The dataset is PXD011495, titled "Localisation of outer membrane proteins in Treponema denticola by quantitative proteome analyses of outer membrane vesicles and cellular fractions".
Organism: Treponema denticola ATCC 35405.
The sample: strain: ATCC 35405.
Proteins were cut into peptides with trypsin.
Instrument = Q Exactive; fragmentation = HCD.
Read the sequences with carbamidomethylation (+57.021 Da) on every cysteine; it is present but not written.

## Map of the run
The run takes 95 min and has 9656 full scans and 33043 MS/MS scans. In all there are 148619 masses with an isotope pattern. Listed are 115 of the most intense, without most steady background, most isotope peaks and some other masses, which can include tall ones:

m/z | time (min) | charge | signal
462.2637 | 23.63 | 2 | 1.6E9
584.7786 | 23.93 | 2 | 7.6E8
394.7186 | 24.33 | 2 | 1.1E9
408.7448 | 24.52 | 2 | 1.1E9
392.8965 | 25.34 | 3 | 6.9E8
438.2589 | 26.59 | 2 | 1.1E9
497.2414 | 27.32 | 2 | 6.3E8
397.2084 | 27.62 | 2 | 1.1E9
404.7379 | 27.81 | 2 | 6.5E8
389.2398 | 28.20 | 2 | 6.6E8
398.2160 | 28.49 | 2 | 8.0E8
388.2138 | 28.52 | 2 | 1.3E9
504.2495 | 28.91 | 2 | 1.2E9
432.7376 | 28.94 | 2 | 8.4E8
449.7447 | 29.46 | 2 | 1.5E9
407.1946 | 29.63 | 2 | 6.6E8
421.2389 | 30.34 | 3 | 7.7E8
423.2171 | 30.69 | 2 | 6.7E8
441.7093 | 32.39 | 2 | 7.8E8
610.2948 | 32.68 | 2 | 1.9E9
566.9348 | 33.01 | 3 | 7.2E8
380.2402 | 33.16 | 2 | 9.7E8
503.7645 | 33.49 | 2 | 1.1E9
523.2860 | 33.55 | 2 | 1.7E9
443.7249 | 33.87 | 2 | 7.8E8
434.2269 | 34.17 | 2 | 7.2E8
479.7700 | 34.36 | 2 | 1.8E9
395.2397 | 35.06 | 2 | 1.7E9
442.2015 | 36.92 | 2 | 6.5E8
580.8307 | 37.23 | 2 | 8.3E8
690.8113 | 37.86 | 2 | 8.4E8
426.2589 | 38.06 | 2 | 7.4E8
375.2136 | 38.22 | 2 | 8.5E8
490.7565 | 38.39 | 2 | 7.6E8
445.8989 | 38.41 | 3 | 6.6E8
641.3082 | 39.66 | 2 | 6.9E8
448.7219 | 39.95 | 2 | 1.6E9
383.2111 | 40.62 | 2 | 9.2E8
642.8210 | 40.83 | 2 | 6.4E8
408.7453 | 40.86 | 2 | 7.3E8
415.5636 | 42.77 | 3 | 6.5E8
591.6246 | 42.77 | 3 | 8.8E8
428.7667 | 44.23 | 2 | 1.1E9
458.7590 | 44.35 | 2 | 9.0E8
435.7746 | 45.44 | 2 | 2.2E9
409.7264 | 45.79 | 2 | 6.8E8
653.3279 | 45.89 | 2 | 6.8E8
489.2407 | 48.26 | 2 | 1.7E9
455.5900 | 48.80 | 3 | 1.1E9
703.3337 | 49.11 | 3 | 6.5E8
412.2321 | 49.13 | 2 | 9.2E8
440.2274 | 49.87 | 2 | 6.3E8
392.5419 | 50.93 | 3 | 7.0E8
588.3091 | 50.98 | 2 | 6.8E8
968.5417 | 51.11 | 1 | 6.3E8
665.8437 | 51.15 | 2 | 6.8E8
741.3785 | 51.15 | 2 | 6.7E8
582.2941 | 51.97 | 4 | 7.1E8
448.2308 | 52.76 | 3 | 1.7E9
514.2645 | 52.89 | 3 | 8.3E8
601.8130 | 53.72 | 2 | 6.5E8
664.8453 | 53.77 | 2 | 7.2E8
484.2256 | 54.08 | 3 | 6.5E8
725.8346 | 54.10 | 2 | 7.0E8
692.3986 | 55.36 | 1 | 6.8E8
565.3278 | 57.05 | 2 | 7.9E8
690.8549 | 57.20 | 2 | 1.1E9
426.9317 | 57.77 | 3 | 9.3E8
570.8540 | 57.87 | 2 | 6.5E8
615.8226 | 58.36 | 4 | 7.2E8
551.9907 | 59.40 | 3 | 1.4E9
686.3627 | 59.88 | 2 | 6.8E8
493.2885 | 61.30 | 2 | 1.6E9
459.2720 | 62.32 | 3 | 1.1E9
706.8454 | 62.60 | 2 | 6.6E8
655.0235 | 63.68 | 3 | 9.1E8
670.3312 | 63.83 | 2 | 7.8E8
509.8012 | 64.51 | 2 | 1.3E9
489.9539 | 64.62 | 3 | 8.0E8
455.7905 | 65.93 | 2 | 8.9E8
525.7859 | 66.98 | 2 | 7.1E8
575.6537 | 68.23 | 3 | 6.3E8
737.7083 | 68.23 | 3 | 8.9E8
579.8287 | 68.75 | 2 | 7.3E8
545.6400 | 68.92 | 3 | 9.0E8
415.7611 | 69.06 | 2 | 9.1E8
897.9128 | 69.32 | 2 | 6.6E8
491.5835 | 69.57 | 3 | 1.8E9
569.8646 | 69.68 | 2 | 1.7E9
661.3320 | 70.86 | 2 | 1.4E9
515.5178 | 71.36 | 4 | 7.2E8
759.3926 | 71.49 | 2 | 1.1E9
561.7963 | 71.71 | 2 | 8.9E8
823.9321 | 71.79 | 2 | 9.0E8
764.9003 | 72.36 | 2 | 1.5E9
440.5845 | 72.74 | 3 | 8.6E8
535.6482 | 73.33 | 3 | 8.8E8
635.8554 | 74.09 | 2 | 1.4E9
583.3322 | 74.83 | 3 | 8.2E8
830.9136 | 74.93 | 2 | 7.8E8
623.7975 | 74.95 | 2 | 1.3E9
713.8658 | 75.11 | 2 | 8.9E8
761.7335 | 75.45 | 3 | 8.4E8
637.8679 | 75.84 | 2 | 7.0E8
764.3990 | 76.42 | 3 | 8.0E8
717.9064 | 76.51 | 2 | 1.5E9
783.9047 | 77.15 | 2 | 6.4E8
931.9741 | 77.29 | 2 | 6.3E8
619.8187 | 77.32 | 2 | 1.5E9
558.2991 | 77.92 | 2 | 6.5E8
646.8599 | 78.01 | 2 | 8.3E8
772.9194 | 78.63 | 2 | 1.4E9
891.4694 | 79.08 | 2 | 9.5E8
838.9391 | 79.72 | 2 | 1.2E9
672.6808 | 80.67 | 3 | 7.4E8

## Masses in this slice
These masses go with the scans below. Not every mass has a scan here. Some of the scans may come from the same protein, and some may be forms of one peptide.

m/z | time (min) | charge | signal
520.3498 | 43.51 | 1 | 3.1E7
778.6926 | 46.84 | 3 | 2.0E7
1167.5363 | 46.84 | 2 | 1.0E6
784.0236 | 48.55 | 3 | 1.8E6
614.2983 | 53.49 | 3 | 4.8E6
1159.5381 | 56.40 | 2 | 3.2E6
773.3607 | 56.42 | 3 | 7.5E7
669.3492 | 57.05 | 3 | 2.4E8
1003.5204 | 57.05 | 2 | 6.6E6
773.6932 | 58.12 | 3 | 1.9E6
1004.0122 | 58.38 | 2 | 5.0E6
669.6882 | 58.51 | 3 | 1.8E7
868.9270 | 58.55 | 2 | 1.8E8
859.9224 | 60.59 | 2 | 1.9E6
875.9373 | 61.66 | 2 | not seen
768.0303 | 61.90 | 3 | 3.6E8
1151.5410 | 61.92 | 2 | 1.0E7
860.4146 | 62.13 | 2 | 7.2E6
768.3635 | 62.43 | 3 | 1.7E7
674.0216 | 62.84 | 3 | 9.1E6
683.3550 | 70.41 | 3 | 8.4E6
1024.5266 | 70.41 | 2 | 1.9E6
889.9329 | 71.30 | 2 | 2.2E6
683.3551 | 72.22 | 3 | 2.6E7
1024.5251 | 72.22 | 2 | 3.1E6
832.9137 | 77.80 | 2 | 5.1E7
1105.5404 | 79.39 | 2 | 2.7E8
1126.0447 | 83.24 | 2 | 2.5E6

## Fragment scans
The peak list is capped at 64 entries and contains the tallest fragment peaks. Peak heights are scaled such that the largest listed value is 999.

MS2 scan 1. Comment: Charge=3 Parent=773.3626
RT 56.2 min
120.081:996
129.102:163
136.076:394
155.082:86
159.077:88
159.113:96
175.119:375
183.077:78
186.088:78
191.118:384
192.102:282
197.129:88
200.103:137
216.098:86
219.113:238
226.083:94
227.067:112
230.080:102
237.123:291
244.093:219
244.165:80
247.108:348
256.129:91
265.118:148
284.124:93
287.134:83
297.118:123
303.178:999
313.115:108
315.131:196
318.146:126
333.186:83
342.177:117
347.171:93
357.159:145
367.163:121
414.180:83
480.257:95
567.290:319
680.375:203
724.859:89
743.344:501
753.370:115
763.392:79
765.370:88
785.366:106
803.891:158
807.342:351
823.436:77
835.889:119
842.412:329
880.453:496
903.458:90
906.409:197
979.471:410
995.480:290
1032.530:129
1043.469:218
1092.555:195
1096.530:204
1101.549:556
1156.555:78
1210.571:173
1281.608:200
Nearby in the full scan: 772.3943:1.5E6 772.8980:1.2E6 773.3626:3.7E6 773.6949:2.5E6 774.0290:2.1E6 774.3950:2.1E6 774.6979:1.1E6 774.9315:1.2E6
Peptide call: FAQDSVTGPMQLHVGANM(+15.99)DQR (99%)
Annotation: 120.081: imm. F; 175.119: y1; 191.118: a2; 219.113: b2; 256.129: TGP internal; 303.178: y2; 315.131: AQD internal; 342.177: VGAN internal; 347.171: b3; 357.159: PMQ internal; 414.180: GPMQ internal; 743.344: y7-CH4SO; 753.370: y14-CH4SO++; 785.366: y14++; 803.891: y15-CH4SO++; 807.342: y7; 835.889: y15++; 842.412: y8-CH4SO; 906.409: y8; 979.471: y9-CH4SO; 1043.469: y9; 1092.555: y10-CH4SO; 1156.555: y10

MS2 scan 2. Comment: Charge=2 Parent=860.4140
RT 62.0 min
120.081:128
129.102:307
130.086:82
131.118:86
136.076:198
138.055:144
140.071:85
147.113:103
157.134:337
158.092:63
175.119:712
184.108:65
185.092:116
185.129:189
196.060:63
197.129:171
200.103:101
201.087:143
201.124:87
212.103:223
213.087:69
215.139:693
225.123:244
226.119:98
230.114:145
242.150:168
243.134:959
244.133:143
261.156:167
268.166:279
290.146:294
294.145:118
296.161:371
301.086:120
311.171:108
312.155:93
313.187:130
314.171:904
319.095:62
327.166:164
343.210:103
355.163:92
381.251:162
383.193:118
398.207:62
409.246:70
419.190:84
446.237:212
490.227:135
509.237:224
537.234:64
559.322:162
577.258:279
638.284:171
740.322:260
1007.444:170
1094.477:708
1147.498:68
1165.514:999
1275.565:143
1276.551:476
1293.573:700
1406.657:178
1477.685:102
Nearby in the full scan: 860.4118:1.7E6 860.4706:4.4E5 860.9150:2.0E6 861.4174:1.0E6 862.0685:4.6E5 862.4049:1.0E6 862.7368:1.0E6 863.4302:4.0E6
Peptide call: ELAIQASN(-17.03)GIYSAEDR (70%); another sequence or form (30%)
Annotation: 136.076: imm. Y; 157.134: LA-CO internal; 158.092: y1-NH3; 175.119: y1; 185.129: LA internal; 200.103: QA internal; 201.087: AE internal; 215.139: a2; 225.123: b2-H2O; 242.150: IQ internal; 243.134: b2; 290.146: y2; 296.161: b3-H2O; 313.187: AIQ internal; 314.171: b3; 355.163: SN(-17.03)GI internal; 409.246: b4-H2O; 419.190: y3; 490.227: y4; 577.258: y5; 638.284: y12-H2O++; 740.322: y6; 1007.444: y9; 1094.477: y10; 1147.498: y11-H2O; 1165.514: y11; 1275.565: y12-H2O; 1276.551: y12-NH3; 1293.573: y12; 1406.657: y13; 1477.685: y14

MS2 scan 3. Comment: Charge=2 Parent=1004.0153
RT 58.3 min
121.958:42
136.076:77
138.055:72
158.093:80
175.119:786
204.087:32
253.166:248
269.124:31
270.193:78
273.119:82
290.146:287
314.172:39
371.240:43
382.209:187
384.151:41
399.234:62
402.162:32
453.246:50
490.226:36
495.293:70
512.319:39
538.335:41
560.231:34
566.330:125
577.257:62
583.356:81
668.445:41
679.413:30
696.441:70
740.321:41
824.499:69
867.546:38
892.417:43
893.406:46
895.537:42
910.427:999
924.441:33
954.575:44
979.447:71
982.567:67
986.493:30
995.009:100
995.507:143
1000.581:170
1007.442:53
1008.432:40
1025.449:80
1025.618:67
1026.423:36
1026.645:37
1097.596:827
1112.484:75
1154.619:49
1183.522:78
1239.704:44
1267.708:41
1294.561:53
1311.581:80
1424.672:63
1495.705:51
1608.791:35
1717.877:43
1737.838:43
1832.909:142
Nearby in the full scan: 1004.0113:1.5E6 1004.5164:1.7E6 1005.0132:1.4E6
Peptide call: LRELAIQASN(+0.98)GIYSAEDR (99%)
Annotation: 136.076: imm. Y; 158.093: y1-NH3; 175.119: y1; 253.166: b2-NH3; 270.193: b2; 273.119: y2-NH3; 290.146: y2; 314.172: ELA internal; 371.240: a3; 382.209: b3-NH3; 399.234: b3; 402.162: y3-NH3; 490.226: y4; 495.293: b4-NH3; 512.319: b4; 560.231: y5-NH3; 566.330: b5-NH3; 577.257: y5; 583.356: b5; 668.445: a6; 679.413: b6-NH3; 696.441: b6; 740.321: y6; 824.499: b7; 867.546: a8; 892.417: y8-H2O; 893.406: y8-NH3; 895.537: b8; 910.427: y8; 954.575: a9; 982.567: b9; 995.009: precursor-H2O++; 995.507: precursor-NH3++; 1007.442: y9-H2O; 1008.432: y9-NH3; 1025.449: y9; 1097.596: b10; 1112.484: y10; 1154.619: b11; 1183.522: y11; 1239.704: a12; 1267.708: b12; 1294.561: y12-NH3; 1311.581: y12; 1424.672: y13; 1495.705: y14; 1608.791: y15; 1717.877: b16; 1737.838: y16; 1832.909: b17

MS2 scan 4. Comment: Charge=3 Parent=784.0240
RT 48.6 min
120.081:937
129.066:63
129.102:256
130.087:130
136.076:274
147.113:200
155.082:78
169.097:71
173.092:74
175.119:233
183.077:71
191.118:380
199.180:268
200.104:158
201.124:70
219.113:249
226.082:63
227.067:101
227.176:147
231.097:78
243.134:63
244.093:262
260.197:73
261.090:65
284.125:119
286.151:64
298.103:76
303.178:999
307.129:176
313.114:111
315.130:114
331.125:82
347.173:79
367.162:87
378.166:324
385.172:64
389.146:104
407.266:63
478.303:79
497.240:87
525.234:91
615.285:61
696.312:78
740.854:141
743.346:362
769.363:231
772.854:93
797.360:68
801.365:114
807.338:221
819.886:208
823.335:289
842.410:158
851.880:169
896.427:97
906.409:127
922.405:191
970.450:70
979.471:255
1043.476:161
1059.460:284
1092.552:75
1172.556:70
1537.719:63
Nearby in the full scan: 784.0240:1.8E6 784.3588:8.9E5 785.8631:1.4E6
Against scan 1, this peptide measures about 31.98 Da heavier. The peaks in common include scan 1's b2, b3, y1, y2, y7, y8 and y9. Shifted by that mass, divided by the ion's charge: that scan's y14++ to 801.365, y15++ to 851.880.
Peptide call: FAQDSVTGPM(+31.99)QLHVGANM(+15.99)DQR (85%); another sequence or form (15%)
Annotation: 120.081: imm. F; 175.119: y1; 191.118: a2; 219.113: b2; 286.151: y2-NH3; 303.178: y2; 313.114: QDS-H2O internal; 315.130: AQD internal; 331.125: QDS internal; 347.173: b3; 389.146: PM(+31.99)Q internal; 615.285: y5-CH4SO; 740.854: y13-CH4SO++; 743.346: y7-CH4SO; 769.363: y14-CH4SO++; 772.854: y13++; 801.365: y14++; 807.338: y7; 819.886: y15-CH4SO++; 842.410: y8-CH4SO; 851.880: y15++; 906.409: y8; 979.471: y9-CH4SO; 1043.476: y9; 1092.552: y10-CH4SO; 1537.719: y14-CH4SO

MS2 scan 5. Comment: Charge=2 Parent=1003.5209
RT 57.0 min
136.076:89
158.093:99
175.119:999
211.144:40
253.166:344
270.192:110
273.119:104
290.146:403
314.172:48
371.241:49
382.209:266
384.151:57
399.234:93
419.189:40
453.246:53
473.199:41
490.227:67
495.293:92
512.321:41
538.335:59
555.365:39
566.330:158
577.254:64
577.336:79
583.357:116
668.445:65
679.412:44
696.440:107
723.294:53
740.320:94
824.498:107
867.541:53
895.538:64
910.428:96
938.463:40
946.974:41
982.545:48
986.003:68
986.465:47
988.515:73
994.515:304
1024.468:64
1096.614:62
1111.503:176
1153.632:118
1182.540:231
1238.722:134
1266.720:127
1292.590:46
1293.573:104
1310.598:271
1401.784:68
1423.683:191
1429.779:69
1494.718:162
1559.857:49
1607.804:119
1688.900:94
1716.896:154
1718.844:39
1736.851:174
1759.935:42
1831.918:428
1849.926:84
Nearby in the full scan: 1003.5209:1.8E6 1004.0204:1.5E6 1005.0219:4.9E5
Compared with scan 3, this peptide measures about 0.99 Da lighter. The peaks in common include that scan's b7, b8, y1, y2, y4, y5, y6 and y8. Shifted by that mass: scan 3's b10 to 1096.614, b11 to 1153.632, b12 to 1266.720, b16 to 1716.896, b17 to 1831.918.
Peptide call: LRELAIQASNGIYSAEDR (99%)
Annotation: 136.076: imm. Y; 158.093: y1-NH3; 175.119: y1; 253.166: b2-NH3; 270.192: b2; 273.119: y2-NH3; 290.146: y2; 314.172: ELA internal; 371.241: a3; 382.209: b3-NH3; 399.234: b3; 419.189: y3; 473.199: y4-NH3; 490.227: y4; 495.293: b4-NH3; 512.321: b4; 555.365: a5; 566.330: b5-NH3; 577.254: y5; 583.357: b5; 668.445: a6; 679.412: b6-NH3; 696.440: b6; 723.294: y6-NH3; 740.320: y6; 824.498: b7; 867.541: a8; 895.538: b8; 910.428: y8; 938.463: y17-NH3++; 946.974: y17++; 994.515: precursor-H2O++; 1024.468: y9; 1096.614: b10; 1111.503: y10; 1153.632: b11; 1182.540: y11; 1238.722: a12; 1266.720: b12; 1292.590: y12-H2O; 1293.573: y12-NH3; 1310.598: y12; 1401.784: a13; 1423.683: y13; 1429.779: b13; 1494.718: y14; 1607.804: y15; 1688.900: a16; 1716.896: b16; 1718.844: y16-H2O; 1736.851: y16; 1831.918: b17

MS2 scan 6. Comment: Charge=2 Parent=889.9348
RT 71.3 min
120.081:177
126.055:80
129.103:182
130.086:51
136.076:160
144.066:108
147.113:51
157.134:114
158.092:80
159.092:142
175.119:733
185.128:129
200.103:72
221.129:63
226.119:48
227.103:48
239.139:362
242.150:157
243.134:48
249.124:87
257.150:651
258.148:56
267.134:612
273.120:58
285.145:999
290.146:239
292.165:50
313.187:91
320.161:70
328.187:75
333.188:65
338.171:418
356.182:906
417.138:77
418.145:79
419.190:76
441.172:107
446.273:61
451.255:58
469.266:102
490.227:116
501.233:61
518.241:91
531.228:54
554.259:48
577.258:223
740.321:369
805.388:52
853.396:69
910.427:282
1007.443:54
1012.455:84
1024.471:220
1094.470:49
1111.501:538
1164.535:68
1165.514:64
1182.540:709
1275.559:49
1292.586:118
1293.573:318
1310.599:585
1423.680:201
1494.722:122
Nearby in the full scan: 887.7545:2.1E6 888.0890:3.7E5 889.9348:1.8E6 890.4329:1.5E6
Against scan 5, the neutral mass is about 227.17 Da lighter. Recurring here: scan 5's y6, y8, y9, y10, y11, y12, y13 and y14. Moved by the same mass: scan 5's b4 to 285.145 (b2 here), b5 to 356.182 (b3 here), b6 to 469.266 (b4 here).
Peptide call: (+42.01)-ELAIQASNGIYSAEDR (70%); another sequence or form (30%)
Annotation: 136.076: imm. Y; 144.066: a1; 157.134: LA-CO internal; 158.092: y1-NH3; 175.119: y1; 185.128: LA internal; 200.103: QA internal; 242.150: IQ internal; 257.150: a2; 267.134: b2-H2O; 273.120: y2-NH3; 285.145: b2; 290.146: y2; 313.187: AIQ internal; 328.187: a3; 338.171: b3-H2O; 356.182: b3; 419.190: y3; 451.255: b4-H2O; 469.266: b4; 490.227: y4; 577.258: y5; 740.321: y6; 910.427: y8; 1007.443: y9-NH3; 1024.471: y9; 1094.470: y10-NH3; 1111.501: y10; 1164.535: y11-H2O; 1165.514: y11-NH3; 1182.540: y11; 1292.586: y12-H2O; 1293.573: y12-NH3; 1310.599: y12; 1423.680: y13; 1494.722: y14

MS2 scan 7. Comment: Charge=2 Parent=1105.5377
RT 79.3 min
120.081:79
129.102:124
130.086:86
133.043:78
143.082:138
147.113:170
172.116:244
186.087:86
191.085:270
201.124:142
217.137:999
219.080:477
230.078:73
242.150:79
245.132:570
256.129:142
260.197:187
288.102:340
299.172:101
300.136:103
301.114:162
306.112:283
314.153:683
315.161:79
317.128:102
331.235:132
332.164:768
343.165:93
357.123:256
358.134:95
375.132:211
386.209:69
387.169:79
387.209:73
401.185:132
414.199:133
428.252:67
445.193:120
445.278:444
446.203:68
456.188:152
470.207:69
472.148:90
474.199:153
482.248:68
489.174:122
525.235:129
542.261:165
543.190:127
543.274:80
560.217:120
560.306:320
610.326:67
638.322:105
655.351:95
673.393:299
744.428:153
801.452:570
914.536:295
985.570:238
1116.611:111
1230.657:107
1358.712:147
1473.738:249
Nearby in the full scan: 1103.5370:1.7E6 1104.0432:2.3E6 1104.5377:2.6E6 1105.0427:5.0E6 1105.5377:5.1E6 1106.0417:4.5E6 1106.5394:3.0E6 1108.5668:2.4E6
Peptide call: MISMSSVDGANMALGALDNALK with an M+1 precursor (99%)
Annotation: 129.102: y1-H2O; 130.086: y1-NH3; 147.113: y1; 186.087: AN internal; 191.085: SM-CO internal; 201.124: IS internal; 217.137: a2; 219.080: SM internal; 230.078: DN internal; 242.150: ALG internal; 245.132: b2; 260.197: y2; 288.102: SMS-H2O internal; 299.172: NAL internal; 301.114: DNA internal; 306.112: SMS internal; 314.153: b3-H2O; 317.128: ANM internal; 331.235: y3; 332.164: b3; 343.165: LDN internal; 358.134: DGAN internal; 414.199: ALDN internal; 428.252: y4-NH3; 445.193: b4-H2O; 445.278: y4; 543.274: y5-NH3; 560.306: y5; 673.393: y6; 744.428: y7; 801.452: y8; 914.536: y9; 985.570: y10; 1116.611: y11; 1230.657: y12; 1358.712: y14; 1473.738: y15

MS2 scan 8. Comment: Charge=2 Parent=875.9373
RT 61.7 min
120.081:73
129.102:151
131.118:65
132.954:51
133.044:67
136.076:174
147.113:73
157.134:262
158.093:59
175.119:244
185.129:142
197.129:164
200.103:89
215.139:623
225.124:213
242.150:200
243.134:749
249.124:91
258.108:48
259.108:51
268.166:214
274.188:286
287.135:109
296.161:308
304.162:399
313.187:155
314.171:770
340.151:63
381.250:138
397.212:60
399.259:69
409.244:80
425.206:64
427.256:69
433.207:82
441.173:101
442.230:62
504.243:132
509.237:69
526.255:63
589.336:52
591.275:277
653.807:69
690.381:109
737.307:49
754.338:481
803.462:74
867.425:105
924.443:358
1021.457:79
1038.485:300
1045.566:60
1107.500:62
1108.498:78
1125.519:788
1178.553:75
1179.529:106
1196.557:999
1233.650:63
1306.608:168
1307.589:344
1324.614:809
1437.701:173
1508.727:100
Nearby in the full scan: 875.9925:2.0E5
Peptide call: unassigned

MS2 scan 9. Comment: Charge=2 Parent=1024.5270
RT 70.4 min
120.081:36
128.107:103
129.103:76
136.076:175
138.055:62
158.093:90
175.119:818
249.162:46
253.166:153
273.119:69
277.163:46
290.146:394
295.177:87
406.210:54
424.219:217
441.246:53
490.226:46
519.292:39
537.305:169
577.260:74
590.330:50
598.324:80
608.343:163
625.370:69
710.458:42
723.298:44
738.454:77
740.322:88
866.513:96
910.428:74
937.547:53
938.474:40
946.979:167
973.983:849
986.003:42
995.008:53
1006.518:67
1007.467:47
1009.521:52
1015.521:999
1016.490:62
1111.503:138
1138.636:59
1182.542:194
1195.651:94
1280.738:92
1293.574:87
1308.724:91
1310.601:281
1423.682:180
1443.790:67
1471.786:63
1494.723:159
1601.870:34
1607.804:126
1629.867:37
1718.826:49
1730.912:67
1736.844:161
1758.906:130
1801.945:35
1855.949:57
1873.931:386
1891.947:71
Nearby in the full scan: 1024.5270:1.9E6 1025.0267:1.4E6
Against scan 5, the neutral mass is about 42.01 Da heavier. The peaks in common include scan 5's y10, y11, y12, y13, y14, y15, y16 and y17++. Moved by the same mass: scan 5's b3 to 441.246, b5 to 625.370, b6 to 738.454, b7 to 866.513, b8 to 937.547.
Peptide call: (+42.01)-LRELAIQASNGIYSAEDR (85%); another sequence or form (15%)
Annotation: 128.107: a1; 136.076: imm. Y; 158.093: y1-NH3; 175.119: y1; 273.119: y2-NH3; 290.146: y2; 295.177: b2-NH3; 424.219: b3-NH3; 441.246: b3; 490.226: y4; 537.305: b4-NH3; 577.260: y5; 598.324: b11++; 608.343: b5-NH3; 625.370: b5; 710.458: a6; 723.298: y6-NH3; 738.454: b6; 740.322: y6; 866.513: b7; 910.428: y8; 937.547: b8; 938.474: y17-NH3++; 946.979: y17++; 1015.521: precursor-H2O++; 1111.503: y10; 1182.542: y11; 1195.651: b11; 1280.738: a12; 1293.574: y12-NH3; 1308.724: b12; 1310.601: y12; 1423.682: y13; 1443.790: a13; 1471.786: b13; 1494.723: y14; 1601.870: a15; 1607.804: y15; 1629.867: b15; 1718.826: y16-H2O; 1730.912: a16; 1736.844: y16; 1758.906: b16; 1873.931: b17

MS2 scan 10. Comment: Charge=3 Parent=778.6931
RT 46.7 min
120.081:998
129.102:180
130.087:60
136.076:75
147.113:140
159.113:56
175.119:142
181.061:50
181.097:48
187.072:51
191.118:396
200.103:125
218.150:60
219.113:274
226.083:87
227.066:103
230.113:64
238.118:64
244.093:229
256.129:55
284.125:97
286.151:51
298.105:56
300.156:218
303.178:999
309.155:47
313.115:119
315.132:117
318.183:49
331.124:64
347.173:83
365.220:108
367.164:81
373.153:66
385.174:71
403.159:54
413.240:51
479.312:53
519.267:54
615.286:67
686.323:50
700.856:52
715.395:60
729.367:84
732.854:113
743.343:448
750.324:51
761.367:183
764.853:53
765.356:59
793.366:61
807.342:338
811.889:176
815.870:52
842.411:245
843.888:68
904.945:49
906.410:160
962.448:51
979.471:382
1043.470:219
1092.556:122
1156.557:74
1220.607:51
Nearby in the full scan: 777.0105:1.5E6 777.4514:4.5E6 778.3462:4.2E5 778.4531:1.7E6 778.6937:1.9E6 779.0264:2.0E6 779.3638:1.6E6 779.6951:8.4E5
Against scan 1, the neutral mass is about 15.99 Da heavier. The peaks in common include that scan's b2, b3, y1, y2, y7, y8, y9 and y10. Moved by the same mass, divided by the ion's charge: that scan's y14++ to 793.366, y15++ to 843.888.
Peptide call: FAQDSVTGPM(+15.99)QLHVGANM(+15.99)DQR (99%)
Annotation: 120.081: imm. F; 175.119: y1; 191.118: a2; 200.103: AQ internal; 219.113: b2; 238.118: TGP-H2O internal; 244.093: QD internal; 256.129: TGP internal; 286.151: y2-NH3; 303.178: y2; 313.115: QDS-H2O internal; 315.132: AQD internal; 331.124: QDS internal; 347.173: b3; 373.153: PM(+15.99)Q internal; 615.286: y5-CH4SO; 686.323: y6-CH4SO; 732.854: y13-CH4SO++; 743.343: y7-CH4SO; 750.324: y6; 761.367: y14-CH4SO++; 764.853: y13++; 765.356: y13++ M+1; 793.366: y14++; 807.342: y7; 811.889: y15-CH4SO++; 842.411: y8-CH4SO; 843.888: y15++; 906.410: y8; 979.471: y9-CH4SO; 1043.470: y9; 1092.556: y10-CH4SO; 1156.557: y10; 1220.607: y11-CH4SO

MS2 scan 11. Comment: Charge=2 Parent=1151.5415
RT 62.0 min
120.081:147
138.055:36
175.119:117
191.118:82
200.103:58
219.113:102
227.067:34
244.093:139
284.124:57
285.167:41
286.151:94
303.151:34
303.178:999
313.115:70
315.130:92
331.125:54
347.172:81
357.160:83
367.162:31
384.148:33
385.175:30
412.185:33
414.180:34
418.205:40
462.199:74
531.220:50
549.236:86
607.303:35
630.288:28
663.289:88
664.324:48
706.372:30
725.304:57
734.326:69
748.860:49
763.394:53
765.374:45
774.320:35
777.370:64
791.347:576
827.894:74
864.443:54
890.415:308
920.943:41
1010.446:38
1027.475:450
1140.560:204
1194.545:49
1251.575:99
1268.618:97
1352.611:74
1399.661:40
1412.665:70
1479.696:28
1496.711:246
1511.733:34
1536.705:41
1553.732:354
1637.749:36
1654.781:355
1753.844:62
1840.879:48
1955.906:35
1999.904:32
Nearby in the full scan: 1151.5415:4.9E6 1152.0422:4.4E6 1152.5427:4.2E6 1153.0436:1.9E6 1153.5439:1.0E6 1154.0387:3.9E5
Against scan 1, this peptide measures about 16.00 Da lighter. Shared peaks include that scan's b2, b3, y1 and y2. Moved by the same mass, divided by the ion's charge: scan 1's y7 to 791.347, y8 to 890.415, y9 to 1027.475, y10 to 1140.560, y14++ to 777.370.
Peptide call: FAQDSVTGPMQLHVGANMDQR (99%)
Annotation: 120.081: imm. F; 175.119: y1; 191.118: a2; 200.103: AQ internal; 219.113: b2; 244.093: QD internal; 285.167: y2-H2O; 286.151: y2-NH3; 303.178: y2; 313.115: QDS-H2O internal; 315.130: AQD internal; 331.125: QDS internal; 347.172: b3; 357.160: PMQ internal; 414.180: GPMQ internal; 418.205: y3; 462.199: b4; 531.220: b5-H2O; 549.236: b5; 607.303: PMQLH internal; 630.288: b6-H2O; 663.289: y5; 706.372: PMQLHV internal; 734.326: y6; 748.860: y13++; 774.320: y7-NH3; 777.370: y14++; 791.347: y7; 827.894: y15++; 890.415: y8; 920.943: y17++; 1010.446: y9-NH3; 1027.475: y9; 1140.560: y10; 1268.618: y11; 1399.661: y12; 1412.665: b13; 1479.696: y13-NH3; 1496.711: y13; 1511.733: b14; 1536.705: y14-NH3; 1553.732: y14; 1637.749: y15-NH3; 1654.781: y15; 1753.844: b17; 1840.879: y17; 1955.906: y18; 1999.904: b19

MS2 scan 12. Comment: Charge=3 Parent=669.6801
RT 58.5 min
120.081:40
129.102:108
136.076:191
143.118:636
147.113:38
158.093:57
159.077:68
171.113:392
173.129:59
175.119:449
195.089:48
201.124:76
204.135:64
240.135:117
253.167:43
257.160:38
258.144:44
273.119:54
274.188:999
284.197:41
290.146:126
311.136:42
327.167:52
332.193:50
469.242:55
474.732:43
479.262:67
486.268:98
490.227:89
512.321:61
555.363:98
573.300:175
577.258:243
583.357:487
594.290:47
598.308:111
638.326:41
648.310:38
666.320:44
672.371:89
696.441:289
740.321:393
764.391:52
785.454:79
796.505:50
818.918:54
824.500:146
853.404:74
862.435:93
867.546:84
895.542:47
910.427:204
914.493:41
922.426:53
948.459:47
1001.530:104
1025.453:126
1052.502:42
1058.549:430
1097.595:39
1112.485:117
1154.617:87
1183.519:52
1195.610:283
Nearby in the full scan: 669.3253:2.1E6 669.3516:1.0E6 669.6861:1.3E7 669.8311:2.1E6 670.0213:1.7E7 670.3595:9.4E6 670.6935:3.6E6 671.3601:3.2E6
The same neutral mass as scan 3, at another charge and at about the same time. The peaks in common include that scan's y2, y4, y5, y6, y8, y9, y10 and y11.
Peptide call: LRELAIQASN(+0.98)GIYSAEDR (99%)
Annotation: 136.076: imm. Y; 158.093: y1-NH3; 175.119: y1; 253.167: b2-NH3; 273.119: y2-NH3; 290.146: y2; 490.227: y4; 512.321: b4; 555.363: a5; 577.258: y5; 583.357: b5; 696.441: b6; 740.321: y6; 796.505: a7; 824.500: b7; 853.404: y7; 867.546: a8; 895.542: b8; 910.427: y8; 1025.453: y9; 1097.595: b10; 1112.485: y10; 1154.617: b11; 1183.519: y11

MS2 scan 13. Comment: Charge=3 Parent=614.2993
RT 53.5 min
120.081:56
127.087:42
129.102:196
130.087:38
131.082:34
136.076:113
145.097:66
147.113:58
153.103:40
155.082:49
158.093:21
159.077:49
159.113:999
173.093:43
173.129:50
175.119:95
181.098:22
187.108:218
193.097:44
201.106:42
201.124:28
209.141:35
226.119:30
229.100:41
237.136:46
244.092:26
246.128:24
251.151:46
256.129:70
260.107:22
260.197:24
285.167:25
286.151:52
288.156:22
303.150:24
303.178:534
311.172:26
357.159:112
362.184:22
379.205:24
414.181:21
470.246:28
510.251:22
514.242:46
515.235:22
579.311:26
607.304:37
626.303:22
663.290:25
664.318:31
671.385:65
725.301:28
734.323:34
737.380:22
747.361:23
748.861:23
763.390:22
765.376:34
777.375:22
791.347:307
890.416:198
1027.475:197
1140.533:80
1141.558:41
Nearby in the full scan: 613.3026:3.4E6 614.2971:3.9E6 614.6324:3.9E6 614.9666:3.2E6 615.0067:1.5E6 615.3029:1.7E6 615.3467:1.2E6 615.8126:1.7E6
Against scan 11, this peptide measures about 461.19 Da lighter. Recurring here: scan 11's y2, y5, y6, y7, y8, y9, y13++ and y14++.
Peptide call: SVTGPMQLHVGANMDQR (99%)
Annotation: 127.087: GP-CO internal; 131.082: TG-CO internal; 155.082: GP internal; 158.093: y1-NH3; 159.077: TG internal; 159.113: a2; 173.129: VT-CO internal; 175.119: y1; 187.108: b2; 201.106: PM-CO internal; 201.124: VT internal; 209.141: HV-CO internal; 229.100: PM internal; 237.136: HV internal; 244.092: DQ internal; 251.151: LH internal; 256.129: TGP internal; 260.107: MQ internal; 285.167: y2-H2O; 286.151: y2-NH3; 288.156: b3; 303.178: y2; 357.159: PMQ internal; 414.181: GPMQ internal; 470.246: PMQL internal; 510.251: MQLH internal; 514.242: y9++; 607.304: PMQLH internal; 626.303: y11-NH3++; 663.290: y5; 734.323: y6; 748.861: y13++; 777.375: y14++; 791.347: y7; 890.416: y8; 1027.475: y9

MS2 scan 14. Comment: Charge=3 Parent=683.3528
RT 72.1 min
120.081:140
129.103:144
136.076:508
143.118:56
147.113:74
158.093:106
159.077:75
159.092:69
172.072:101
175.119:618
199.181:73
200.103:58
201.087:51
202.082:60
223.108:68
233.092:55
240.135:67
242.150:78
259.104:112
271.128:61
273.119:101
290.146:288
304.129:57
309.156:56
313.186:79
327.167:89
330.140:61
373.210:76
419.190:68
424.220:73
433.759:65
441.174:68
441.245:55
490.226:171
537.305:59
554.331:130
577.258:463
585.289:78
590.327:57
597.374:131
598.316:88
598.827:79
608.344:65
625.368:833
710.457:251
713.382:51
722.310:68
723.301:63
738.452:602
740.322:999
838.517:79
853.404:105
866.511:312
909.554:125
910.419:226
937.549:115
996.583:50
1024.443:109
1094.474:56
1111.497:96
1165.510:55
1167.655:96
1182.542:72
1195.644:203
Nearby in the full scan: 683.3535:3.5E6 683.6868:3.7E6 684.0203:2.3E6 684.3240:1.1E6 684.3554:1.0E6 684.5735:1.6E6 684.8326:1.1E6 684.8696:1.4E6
The same neutral mass as scan 9, in a different charge state, but 2 min later. The peaks in common include scan 9's b11, y1, y2, y4, y5, y6, y10 and y11.
Peptide call: (+42.01)-LRELAIQASNGIYSAEDR (90%)
Annotation: 136.076: imm. Y; 158.093: y1-NH3; 159.077: AS internal; 172.072: NG internal; 175.119: y1; 200.103: QA internal; 201.087: AE internal; 202.082: SN internal; 242.150: IQ internal; 259.104: SNG internal; 273.119: y2-NH3; 290.146: y2; 313.186: b5++; 330.140: ASNG internal; 419.190: y3; 424.220: b3-NH3; 433.759: b7++; 441.245: b3; 490.226: y4; 537.305: b4-NH3; 554.331: b4; 577.258: y5; 597.374: a5; 608.344: b5-NH3; 625.368: b5; 710.457: a6; 722.310: y6-H2O; 723.301: y6-NH3; 738.452: b6; 740.322: y6; 838.517: a7; 853.404: y7; 866.511: b7; 909.554: a8; 937.549: b8; 1094.474: y10-NH3; 1111.497: y10; 1165.510: y11-NH3; 1167.655: a11; 1182.542: y11; 1195.644: b11

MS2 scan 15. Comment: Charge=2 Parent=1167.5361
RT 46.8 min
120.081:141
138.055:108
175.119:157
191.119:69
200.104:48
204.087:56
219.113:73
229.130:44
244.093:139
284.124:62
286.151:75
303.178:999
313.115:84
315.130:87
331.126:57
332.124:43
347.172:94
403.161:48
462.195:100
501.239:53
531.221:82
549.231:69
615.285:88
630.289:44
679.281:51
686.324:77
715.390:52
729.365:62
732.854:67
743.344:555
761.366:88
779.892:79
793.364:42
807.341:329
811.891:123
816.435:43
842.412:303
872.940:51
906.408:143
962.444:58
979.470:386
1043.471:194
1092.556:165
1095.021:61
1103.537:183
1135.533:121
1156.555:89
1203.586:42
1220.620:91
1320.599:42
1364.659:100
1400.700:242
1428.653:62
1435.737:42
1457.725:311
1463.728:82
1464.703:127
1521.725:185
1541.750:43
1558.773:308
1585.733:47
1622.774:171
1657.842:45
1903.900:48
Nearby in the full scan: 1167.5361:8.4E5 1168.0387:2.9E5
Same neutral mass as scan 10, in a different charge state and at about the same time. Shared peaks include that scan's b3, y1, y2, y7, y8, y9, y10 and y14++.
Peptide call: FAQDSVTGPM(+15.99)QLHVGANM(+15.99)DQR (99%)
Annotation: 120.081: imm. F; 175.119: y1; 191.119: a2; 219.113: b2; 286.151: y2-NH3; 303.178: y2; 313.115: QDS-H2O internal; 315.130: AQD internal; 331.126: QDS internal; 347.172: b3; 462.195: b4; 501.239: y4-CH4SO; 531.221: b5-H2O; 549.231: b5; 615.285: y5-CH4SO; 630.289: b6-H2O; 679.281: y5; 686.324: y6-CH4SO; 743.344: y7-CH4SO; 761.366: y14-CH4SO++; 793.364: y14++; 807.341: y7; 842.412: y8-CH4SO; 906.408: y8; 979.470: y9-CH4SO; 1043.471: y9; 1092.556: y10-CH4SO; 1135.533: precursor-CH4SO++; 1156.555: y10; 1220.620: y11-CH4SO; 1364.659: b13-CH4SO; 1428.653: b13; 1463.728: b14-CH4SO; 1464.703: y13-CH4SO; 1521.725: y14-CH4SO; 1585.733: y14; 1622.774: y15-CH4SO

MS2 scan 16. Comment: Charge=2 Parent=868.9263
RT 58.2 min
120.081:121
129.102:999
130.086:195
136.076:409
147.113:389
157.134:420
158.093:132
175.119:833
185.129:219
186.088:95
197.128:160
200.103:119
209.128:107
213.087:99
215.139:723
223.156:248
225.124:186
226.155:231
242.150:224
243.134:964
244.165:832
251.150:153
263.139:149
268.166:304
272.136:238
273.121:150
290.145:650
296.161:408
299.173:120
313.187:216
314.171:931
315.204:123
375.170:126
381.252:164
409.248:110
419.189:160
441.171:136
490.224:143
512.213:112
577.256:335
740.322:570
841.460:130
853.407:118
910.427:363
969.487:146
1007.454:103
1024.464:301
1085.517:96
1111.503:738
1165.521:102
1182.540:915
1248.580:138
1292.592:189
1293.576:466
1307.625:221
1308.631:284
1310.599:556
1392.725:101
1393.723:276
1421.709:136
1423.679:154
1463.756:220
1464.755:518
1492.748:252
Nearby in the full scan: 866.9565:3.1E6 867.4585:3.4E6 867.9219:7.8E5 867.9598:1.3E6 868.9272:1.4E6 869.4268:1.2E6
Relative to scan 5, this peptide measures about 269.19 Da lighter. Recurring here: that scan's y5, y6, y8, y9, y10, y11, y12 and y13. Shifted by that mass: that scan's b4 to 243.134 (b2 here), b5 to 314.171 (b3 here).
Peptide call: ELAIQASNGIYSAEDR (99%)
Annotation: 136.076: imm. Y; 157.134: LA-CO internal; 158.093: y1-NH3; 175.119: y1; 185.129: LA internal; 200.103: QA internal; 215.139: a2; 225.124: b2-H2O; 242.150: IQ internal; 243.134: b2; 272.136: y2-H2O; 273.121: y2-NH3; 290.145: y2; 296.161: b3-H2O; 313.187: AIQ internal; 314.171: b3; 409.248: b4-H2O; 419.189: y3; 490.224: y4; 577.256: y5; 740.322: y6; 853.407: y7; 910.427: y8; 1024.464: y9; 1111.503: y10; 1165.521: y11-NH3; 1182.540: y11; 1292.592: y12-H2O; 1293.576: y12-NH3; 1310.599: y12; 1423.679: y13

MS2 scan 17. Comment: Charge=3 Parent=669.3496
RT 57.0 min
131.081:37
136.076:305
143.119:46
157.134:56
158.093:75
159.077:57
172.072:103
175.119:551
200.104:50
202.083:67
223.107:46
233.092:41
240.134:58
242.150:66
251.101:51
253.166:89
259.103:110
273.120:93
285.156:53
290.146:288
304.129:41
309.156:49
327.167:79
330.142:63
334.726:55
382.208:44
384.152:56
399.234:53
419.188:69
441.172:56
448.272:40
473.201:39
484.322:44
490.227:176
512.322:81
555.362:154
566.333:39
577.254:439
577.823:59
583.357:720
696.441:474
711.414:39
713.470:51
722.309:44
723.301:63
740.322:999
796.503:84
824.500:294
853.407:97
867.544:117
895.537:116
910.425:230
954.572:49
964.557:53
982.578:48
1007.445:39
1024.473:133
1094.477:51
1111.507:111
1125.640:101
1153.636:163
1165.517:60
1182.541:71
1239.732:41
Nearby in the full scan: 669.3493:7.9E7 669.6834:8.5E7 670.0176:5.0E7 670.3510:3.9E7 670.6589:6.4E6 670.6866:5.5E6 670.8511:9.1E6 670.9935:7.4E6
The same neutral mass as scan 5, at another charge and at about the same time. Recurring here: scan 5's y3, y4, y5, y6, y8, y9, y10 and y11.
Peptide call: LRELAIQASNGIYSAEDR (99%)
Annotation: 131.081: AS-CO internal; 136.076: imm. Y; 158.093: y1-NH3; 159.077: AS internal; 172.072: NG internal; 175.119: y1; 200.104: QA internal; 202.083: SN internal; 223.107: YS-CO internal; 233.092: YS-H2O internal; 242.150: IQ internal; 251.101: YS internal; 253.166: b2-NH3; 259.103: SNG internal; 273.120: y2-NH3; 285.156: NGI internal; 290.146: y2; 330.142: ASNG internal; 382.208: b3-NH3; 399.234: b3; 419.188: y3; 448.272: b8++; 473.201: y4-NH3; 484.322: a4; 490.227: y4; 512.322: b4; 555.362: a5; 566.333: b5-NH3; 577.254: y5; 583.357: b5; 696.441: b6; 722.309: y6-H2O; 723.301: y6-NH3; 740.322: y6; 796.503: a7; 824.500: b7; 853.407: y7; 867.544: a8; 895.537: b8; 910.425: y8; 954.572: a9; 964.557: b9-H2O; 982.578: b9; 1007.445: y9-NH3; 1024.473: y9; 1094.477: y10-NH3; 1111.507: y10; 1125.640: a11; 1153.636: b11; 1165.517: y11-NH3; 1182.541: y11

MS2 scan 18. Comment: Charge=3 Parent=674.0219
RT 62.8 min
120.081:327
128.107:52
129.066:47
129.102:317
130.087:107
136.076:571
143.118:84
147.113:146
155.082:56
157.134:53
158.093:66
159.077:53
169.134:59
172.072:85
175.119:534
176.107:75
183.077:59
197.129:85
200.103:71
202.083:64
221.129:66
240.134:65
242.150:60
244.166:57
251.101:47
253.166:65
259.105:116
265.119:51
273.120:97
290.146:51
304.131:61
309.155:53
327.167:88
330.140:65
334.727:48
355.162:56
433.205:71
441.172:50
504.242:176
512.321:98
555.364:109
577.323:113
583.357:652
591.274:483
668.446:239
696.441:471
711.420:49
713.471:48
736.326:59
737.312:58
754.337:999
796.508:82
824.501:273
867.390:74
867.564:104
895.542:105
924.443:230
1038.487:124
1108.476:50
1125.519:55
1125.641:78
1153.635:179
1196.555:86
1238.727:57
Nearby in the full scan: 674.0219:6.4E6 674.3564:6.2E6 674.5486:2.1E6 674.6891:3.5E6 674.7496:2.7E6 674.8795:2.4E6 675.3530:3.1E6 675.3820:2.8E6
Compared with scan 5, this peptide measures about 14.02 Da heavier. Recurring here: that scan's b4, b5, b6, b7, b8, b11, y1 and y2. Shifted by that mass: scan 5's y3 to 433.205, y4 to 504.242, y5 to 591.274, y6 to 754.337, y8 to 924.443.
Peptide call: LRELAIQASNGIYSAE(+14.02)DR (90%)
Annotation: 136.076: imm. Y; 158.093: y1-NH3; 159.077: AS internal; 172.072: NG internal; 175.119: y1; 200.103: QA internal; 202.083: SN internal; 242.150: IQ internal; 251.101: YS internal; 253.166: b2-NH3; 259.105: SNG internal; 273.120: y2-NH3; 290.146: y2; 330.140: ASNG internal; 433.205: y3; 504.242: y4; 512.321: b4; 555.364: a5; 577.323: b11++; 583.357: b5; 591.274: y5; 668.446: a6; 696.441: b6; 736.326: y6-H2O; 737.312: y6-NH3; 754.337: y6; 796.508: a7; 824.501: b7; 895.542: b8; 924.443: y8; 1038.487: y9; 1125.519: y10; 1125.641: a11; 1153.635: b11; 1196.555: y11

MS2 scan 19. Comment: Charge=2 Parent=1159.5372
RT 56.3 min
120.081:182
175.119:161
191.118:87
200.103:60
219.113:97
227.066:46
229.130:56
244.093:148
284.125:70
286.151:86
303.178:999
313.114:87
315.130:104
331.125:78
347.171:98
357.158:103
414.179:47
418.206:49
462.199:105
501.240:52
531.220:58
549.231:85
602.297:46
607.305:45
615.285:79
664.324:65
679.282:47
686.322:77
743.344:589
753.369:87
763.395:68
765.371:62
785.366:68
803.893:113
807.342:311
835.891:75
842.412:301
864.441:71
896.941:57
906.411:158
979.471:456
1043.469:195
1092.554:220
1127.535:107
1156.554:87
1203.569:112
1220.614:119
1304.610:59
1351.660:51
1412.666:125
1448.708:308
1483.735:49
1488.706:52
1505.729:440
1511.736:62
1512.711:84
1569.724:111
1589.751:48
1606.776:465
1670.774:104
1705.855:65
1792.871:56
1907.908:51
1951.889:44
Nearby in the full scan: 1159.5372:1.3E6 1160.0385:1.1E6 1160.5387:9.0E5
The same neutral mass as scan 1, in a different charge state and at about the same time. Shared peaks include that scan's y1, y2, y7, y8, y9, y10, y14++ and y15++.
Peptide call: FAQDSVTGPMQLHVGANM(+15.99)DQR (99%)
Annotation: 120.081: imm. F; 175.119: y1; 191.118: a2; 219.113: b2; 286.151: y2-NH3; 303.178: y2; 313.114: QDS-H2O internal; 315.130: AQD internal; 331.125: QDS internal; 347.171: b3; 357.158: PMQ internal; 414.179: GPMQ internal; 418.206: y3; 462.199: b4; 501.240: y4-CH4SO; 531.220: b5-H2O; 549.231: b5; 607.305: PMQLH internal; 615.285: y5-CH4SO; 679.282: y5; 686.322: y6-CH4SO; 743.344: y7-CH4SO; 753.369: y14-CH4SO++; 785.366: y14++; 803.893: y15-CH4SO++; 807.342: y7; 835.891: y15++; 842.412: y8-CH4SO; 906.411: y8; 979.471: y9-CH4SO; 1043.469: y9; 1092.554: y10-CH4SO; 1127.535: precursor-CH4SO++; 1156.554: y10; 1220.614: y11-CH4SO; 1351.660: y12-CH4SO; 1412.666: b13; 1448.708: y13-CH4SO; 1483.735: a14; 1505.729: y14-CH4SO; 1511.736: b14; 1512.711: y13; 1569.724: y14; 1606.776: y15-CH4SO; 1670.774: y15; 1705.855: y16-CH4SO; 1792.871: y17-CH4SO; 1907.908: y18-CH4SO; 1951.889: b19-CH4SO

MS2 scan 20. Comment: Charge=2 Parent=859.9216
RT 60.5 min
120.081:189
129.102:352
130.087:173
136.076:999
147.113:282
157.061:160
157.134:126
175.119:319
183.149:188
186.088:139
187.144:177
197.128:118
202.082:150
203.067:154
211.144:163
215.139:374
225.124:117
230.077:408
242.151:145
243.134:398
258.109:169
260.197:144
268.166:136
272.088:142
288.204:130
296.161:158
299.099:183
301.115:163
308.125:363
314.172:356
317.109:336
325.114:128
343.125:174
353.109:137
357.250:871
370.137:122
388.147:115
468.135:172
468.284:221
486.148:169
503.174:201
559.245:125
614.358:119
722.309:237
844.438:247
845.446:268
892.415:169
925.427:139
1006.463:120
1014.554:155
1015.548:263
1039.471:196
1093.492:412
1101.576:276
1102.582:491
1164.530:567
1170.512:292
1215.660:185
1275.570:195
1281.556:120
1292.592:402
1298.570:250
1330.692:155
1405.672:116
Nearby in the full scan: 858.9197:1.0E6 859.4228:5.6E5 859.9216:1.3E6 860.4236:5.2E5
Peptide call: ELAIQASNGIYSAED(-18.01)R (45%); ELAIQASNGIYS(-18.01)AEDR (25%); ELAIQASNGIYSAE(-18.01)DR (15%)
Too few site-determining ions to place the modification firmly.
Annotation (top candidate): 136.076: imm. Y; 175.119: y1; 215.139: a2; 225.124: b2-H2O; 243.134: b2; 296.161: b3-H2O; 314.172: b3; 559.245: y5; 722.309: y6; 892.415: y8; 1006.463: y9; 1093.492: y10; 1164.530: y11; 1275.570: y12-NH3; 1292.592: y12; 1405.672: y13

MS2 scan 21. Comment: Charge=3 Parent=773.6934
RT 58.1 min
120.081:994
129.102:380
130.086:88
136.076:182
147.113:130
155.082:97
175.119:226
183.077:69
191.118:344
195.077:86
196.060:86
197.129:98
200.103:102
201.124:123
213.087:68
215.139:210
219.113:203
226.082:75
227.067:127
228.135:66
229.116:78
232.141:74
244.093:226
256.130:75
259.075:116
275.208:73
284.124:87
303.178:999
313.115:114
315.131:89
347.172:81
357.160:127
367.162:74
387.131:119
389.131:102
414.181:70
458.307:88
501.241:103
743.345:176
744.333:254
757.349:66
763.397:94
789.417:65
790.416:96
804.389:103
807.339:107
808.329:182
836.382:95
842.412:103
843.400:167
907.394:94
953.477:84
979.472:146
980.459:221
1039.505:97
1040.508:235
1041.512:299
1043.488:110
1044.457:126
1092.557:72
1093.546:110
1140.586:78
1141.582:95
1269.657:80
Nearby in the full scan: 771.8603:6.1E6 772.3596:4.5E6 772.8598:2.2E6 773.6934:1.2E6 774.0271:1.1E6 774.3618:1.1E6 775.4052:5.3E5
Compared with scan 1, the neutral mass is about 0.99 Da heavier. Recurring here: scan 1's b2, b3, y1 and y2. Shifted by that mass, divided by the ion's charge: that scan's y7 to 808.329, y8 to 907.394, y9 to 1044.457, y15++ to 836.382.
Peptide call: FAQDSVTGPMQLHVGAN(+0.98)M(+15.99)DQR (75%); another sequence or form (25%)
Annotation: 120.081: imm. F; 175.119: y1; 191.118: a2; 219.113: b2; 228.135: VGA internal; 244.093: GAN(+0.98) internal; 256.130: TGP internal; 303.178: y2; 315.131: AQD internal; 347.172: b3; 357.160: PMQ internal; 414.181: GPMQ internal; 501.241: y4-CH4SO; 744.333: y7-CH4SO; 757.349: y13++; 804.389: y15-CH4SO++; 808.329: y7; 836.382: y15++; 843.400: y8-CH4SO; 907.394: y8; 980.459: y9-CH4SO; 1044.457: y9; 1093.546: y10-CH4SO

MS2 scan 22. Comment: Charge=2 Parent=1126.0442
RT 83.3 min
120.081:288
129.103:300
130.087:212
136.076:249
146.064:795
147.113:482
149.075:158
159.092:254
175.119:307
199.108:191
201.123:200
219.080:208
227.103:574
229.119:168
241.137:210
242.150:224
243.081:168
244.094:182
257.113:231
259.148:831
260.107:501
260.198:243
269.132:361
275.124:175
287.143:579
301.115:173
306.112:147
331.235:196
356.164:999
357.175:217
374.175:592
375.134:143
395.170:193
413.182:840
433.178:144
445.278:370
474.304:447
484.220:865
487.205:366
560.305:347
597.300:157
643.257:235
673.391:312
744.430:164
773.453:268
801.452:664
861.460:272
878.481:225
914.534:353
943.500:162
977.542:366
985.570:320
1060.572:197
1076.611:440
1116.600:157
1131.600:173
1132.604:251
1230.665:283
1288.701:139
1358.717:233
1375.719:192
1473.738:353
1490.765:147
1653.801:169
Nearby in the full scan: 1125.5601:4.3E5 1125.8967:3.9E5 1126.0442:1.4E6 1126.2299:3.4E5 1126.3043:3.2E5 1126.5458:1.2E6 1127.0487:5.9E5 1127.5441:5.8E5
Peptide call: (+26.02)-M(+15.99)ISMSSVDGANMALGALDNALK (90%)
Annotation: 129.103: y1-H2O; 130.087: y1-NH3; 146.064: a1; 147.113: y1; 201.123: IS internal; 219.080: SM internal; 229.119: LD internal; 242.150: ALG internal; 244.094: DGA internal; 259.148: a2; 260.198: y2; 269.132: b2-H2O; 287.143: b2; 301.115: DNA internal; 306.112: SMS internal; 331.235: y3; 356.164: b3-H2O; 357.175: GALD internal; 374.175: b3; 445.278: y4; 487.205: b4-H2O; 560.305: y5; 673.391: y6; 744.430: y7; 801.452: y8; 914.534: y9; 985.570: y10; 1116.600: y11; 1230.665: y12; 1358.717: y14; 1473.738: y15

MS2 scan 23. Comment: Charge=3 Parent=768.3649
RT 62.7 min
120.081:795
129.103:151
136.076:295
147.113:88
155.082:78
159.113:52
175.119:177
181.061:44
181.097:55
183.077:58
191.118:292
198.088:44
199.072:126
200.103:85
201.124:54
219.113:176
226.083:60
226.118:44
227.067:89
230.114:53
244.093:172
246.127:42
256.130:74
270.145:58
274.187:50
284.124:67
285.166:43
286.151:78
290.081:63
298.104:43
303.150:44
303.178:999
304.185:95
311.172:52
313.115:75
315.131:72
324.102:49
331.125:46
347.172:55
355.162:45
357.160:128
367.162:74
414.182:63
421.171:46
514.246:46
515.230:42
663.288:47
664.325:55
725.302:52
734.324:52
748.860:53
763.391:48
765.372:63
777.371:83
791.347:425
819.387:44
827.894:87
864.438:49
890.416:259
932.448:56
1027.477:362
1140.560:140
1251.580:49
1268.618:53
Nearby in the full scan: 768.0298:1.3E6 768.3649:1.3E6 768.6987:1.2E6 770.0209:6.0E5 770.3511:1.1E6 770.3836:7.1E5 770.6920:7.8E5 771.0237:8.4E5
Peptide call: FAQDSVTGPMQLHVGANMDQR with an M+1 precursor (99%)
Annotation: 120.081: imm. F; 155.082: GP internal; 175.119: y1; 191.118: a2; 200.103: AQ internal; 201.124: VT internal; 219.113: b2; 244.093: QD internal; 256.130: TGP internal; 285.166: y2-H2O; 286.151: y2-NH3; 303.178: y2; 313.115: QDS-H2O internal; 315.131: AQD internal; 331.125: QDS internal; 347.172: b3; 357.160: PMQ internal; 414.182: GPMQ internal; 514.246: y9++; 663.288: y5; 734.324: y6; 748.860: y13++; 777.371: y14++; 791.347: y7; 819.387: y15-NH3++; 827.894: y15++; 890.416: y8; 1027.477: y9; 1140.560: y10; 1268.618: y11

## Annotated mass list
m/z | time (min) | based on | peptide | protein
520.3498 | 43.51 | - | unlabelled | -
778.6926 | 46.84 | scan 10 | FAQDSVTGPM(+15.99)QLHVGANM(+15.99)DQR | Flagellin (Q73MN3)
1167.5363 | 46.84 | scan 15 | FAQDSVTGPM(+15.99)QLHVGANM(+15.99)DQR | Flagellin (Q73MN3)
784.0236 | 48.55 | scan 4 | FAQDSVTGPM(+31.99)QLHVGANM(+15.99)DQR | Flagellin (Q73MN3)
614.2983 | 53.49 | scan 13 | SVTGPMQLHVGANMDQR | Flagellin (Q73MN3)
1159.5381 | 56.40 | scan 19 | FAQDSVTGPMQLHVGANM(+15.99)DQR | Flagellin (Q73MN3)
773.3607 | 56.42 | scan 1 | FAQDSVTGPMQLHVGANM(+15.99)DQR | Flagellin (Q73MN3)
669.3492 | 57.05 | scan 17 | LRELAIQASNGIYSAEDR | Flagellin (Q73MN3)
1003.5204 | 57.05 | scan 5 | LRELAIQASNGIYSAEDR | Flagellin (Q73MN3)
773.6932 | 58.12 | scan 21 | FAQDSVTGPMQLHVGAN(+0.98)M(+15.99)DQR (uncertain) | Flagellin (Q73MN3), if the peptide is right
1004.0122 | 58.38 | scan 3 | LRELAIQASN(+0.98)GIYSAEDR | Flagellin (Q73MN3)
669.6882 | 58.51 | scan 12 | LRELAIQASN(+0.98)GIYSAEDR | Flagellin (Q73MN3)
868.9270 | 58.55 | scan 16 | ELAIQASNGIYSAEDR | Flagellin (Q73MN3)
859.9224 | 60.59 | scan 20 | ELAIQASNGIYSAED(-18.01)R (site uncertain) | Flagellin (Q73MN3)
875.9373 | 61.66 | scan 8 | unlabelled | -
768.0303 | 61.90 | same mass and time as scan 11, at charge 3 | FAQDSVTGPMQLHVGANMDQR | Flagellin (Q73MN3)
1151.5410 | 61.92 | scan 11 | FAQDSVTGPMQLHVGANMDQR | Flagellin (Q73MN3)
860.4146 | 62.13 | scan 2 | ELAIQASN(-17.03)GIYSAEDR (uncertain) | Flagellin (Q73MN3), if the peptide is right
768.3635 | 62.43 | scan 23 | FAQDSVTGPMQLHVGANMDQR with an M+1 precursor | Flagellin (Q73MN3)
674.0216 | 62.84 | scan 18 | LRELAIQASNGIYSAE(+14.02)DR | Flagellin (Q73MN3)
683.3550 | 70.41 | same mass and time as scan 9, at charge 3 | (+42.01)-LRELAIQASNGIYSAEDR | Flagellin (Q73MN3)
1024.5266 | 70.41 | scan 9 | (+42.01)-LRELAIQASNGIYSAEDR | Flagellin (Q73MN3)
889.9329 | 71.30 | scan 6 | (+42.01)-ELAIQASNGIYSAEDR (uncertain) | Flagellin (Q73MN3), if the peptide is right
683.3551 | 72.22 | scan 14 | (+42.01)-LRELAIQASNGIYSAEDR | Flagellin (Q73MN3)
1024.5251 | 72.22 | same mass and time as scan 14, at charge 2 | (+42.01)-LRELAIQASNGIYSAEDR | Flagellin (Q73MN3)
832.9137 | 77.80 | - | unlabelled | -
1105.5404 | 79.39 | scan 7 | MISMSSVDGANMALGALDNALK with an M+1 precursor | Flagellin (Q73MN3)
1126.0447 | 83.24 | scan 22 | (+26.02)-M(+15.99)ISMSSVDGANMALGALDNALK | Flagellin (Q73MN3)

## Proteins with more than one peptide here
- Scans 1, 3, 4, 5, 7, 9, 10, 11, 12, 13, 14, 15, 16, 17, 18, 19, 20, 22 and 23: 5 peptides of Flagellin (TDE_1475, Q73MN3). These scans cover residues 90-107, 140-160 and 186-207 of its 285 residues. Scans 2, 6 and 21 may belong here too.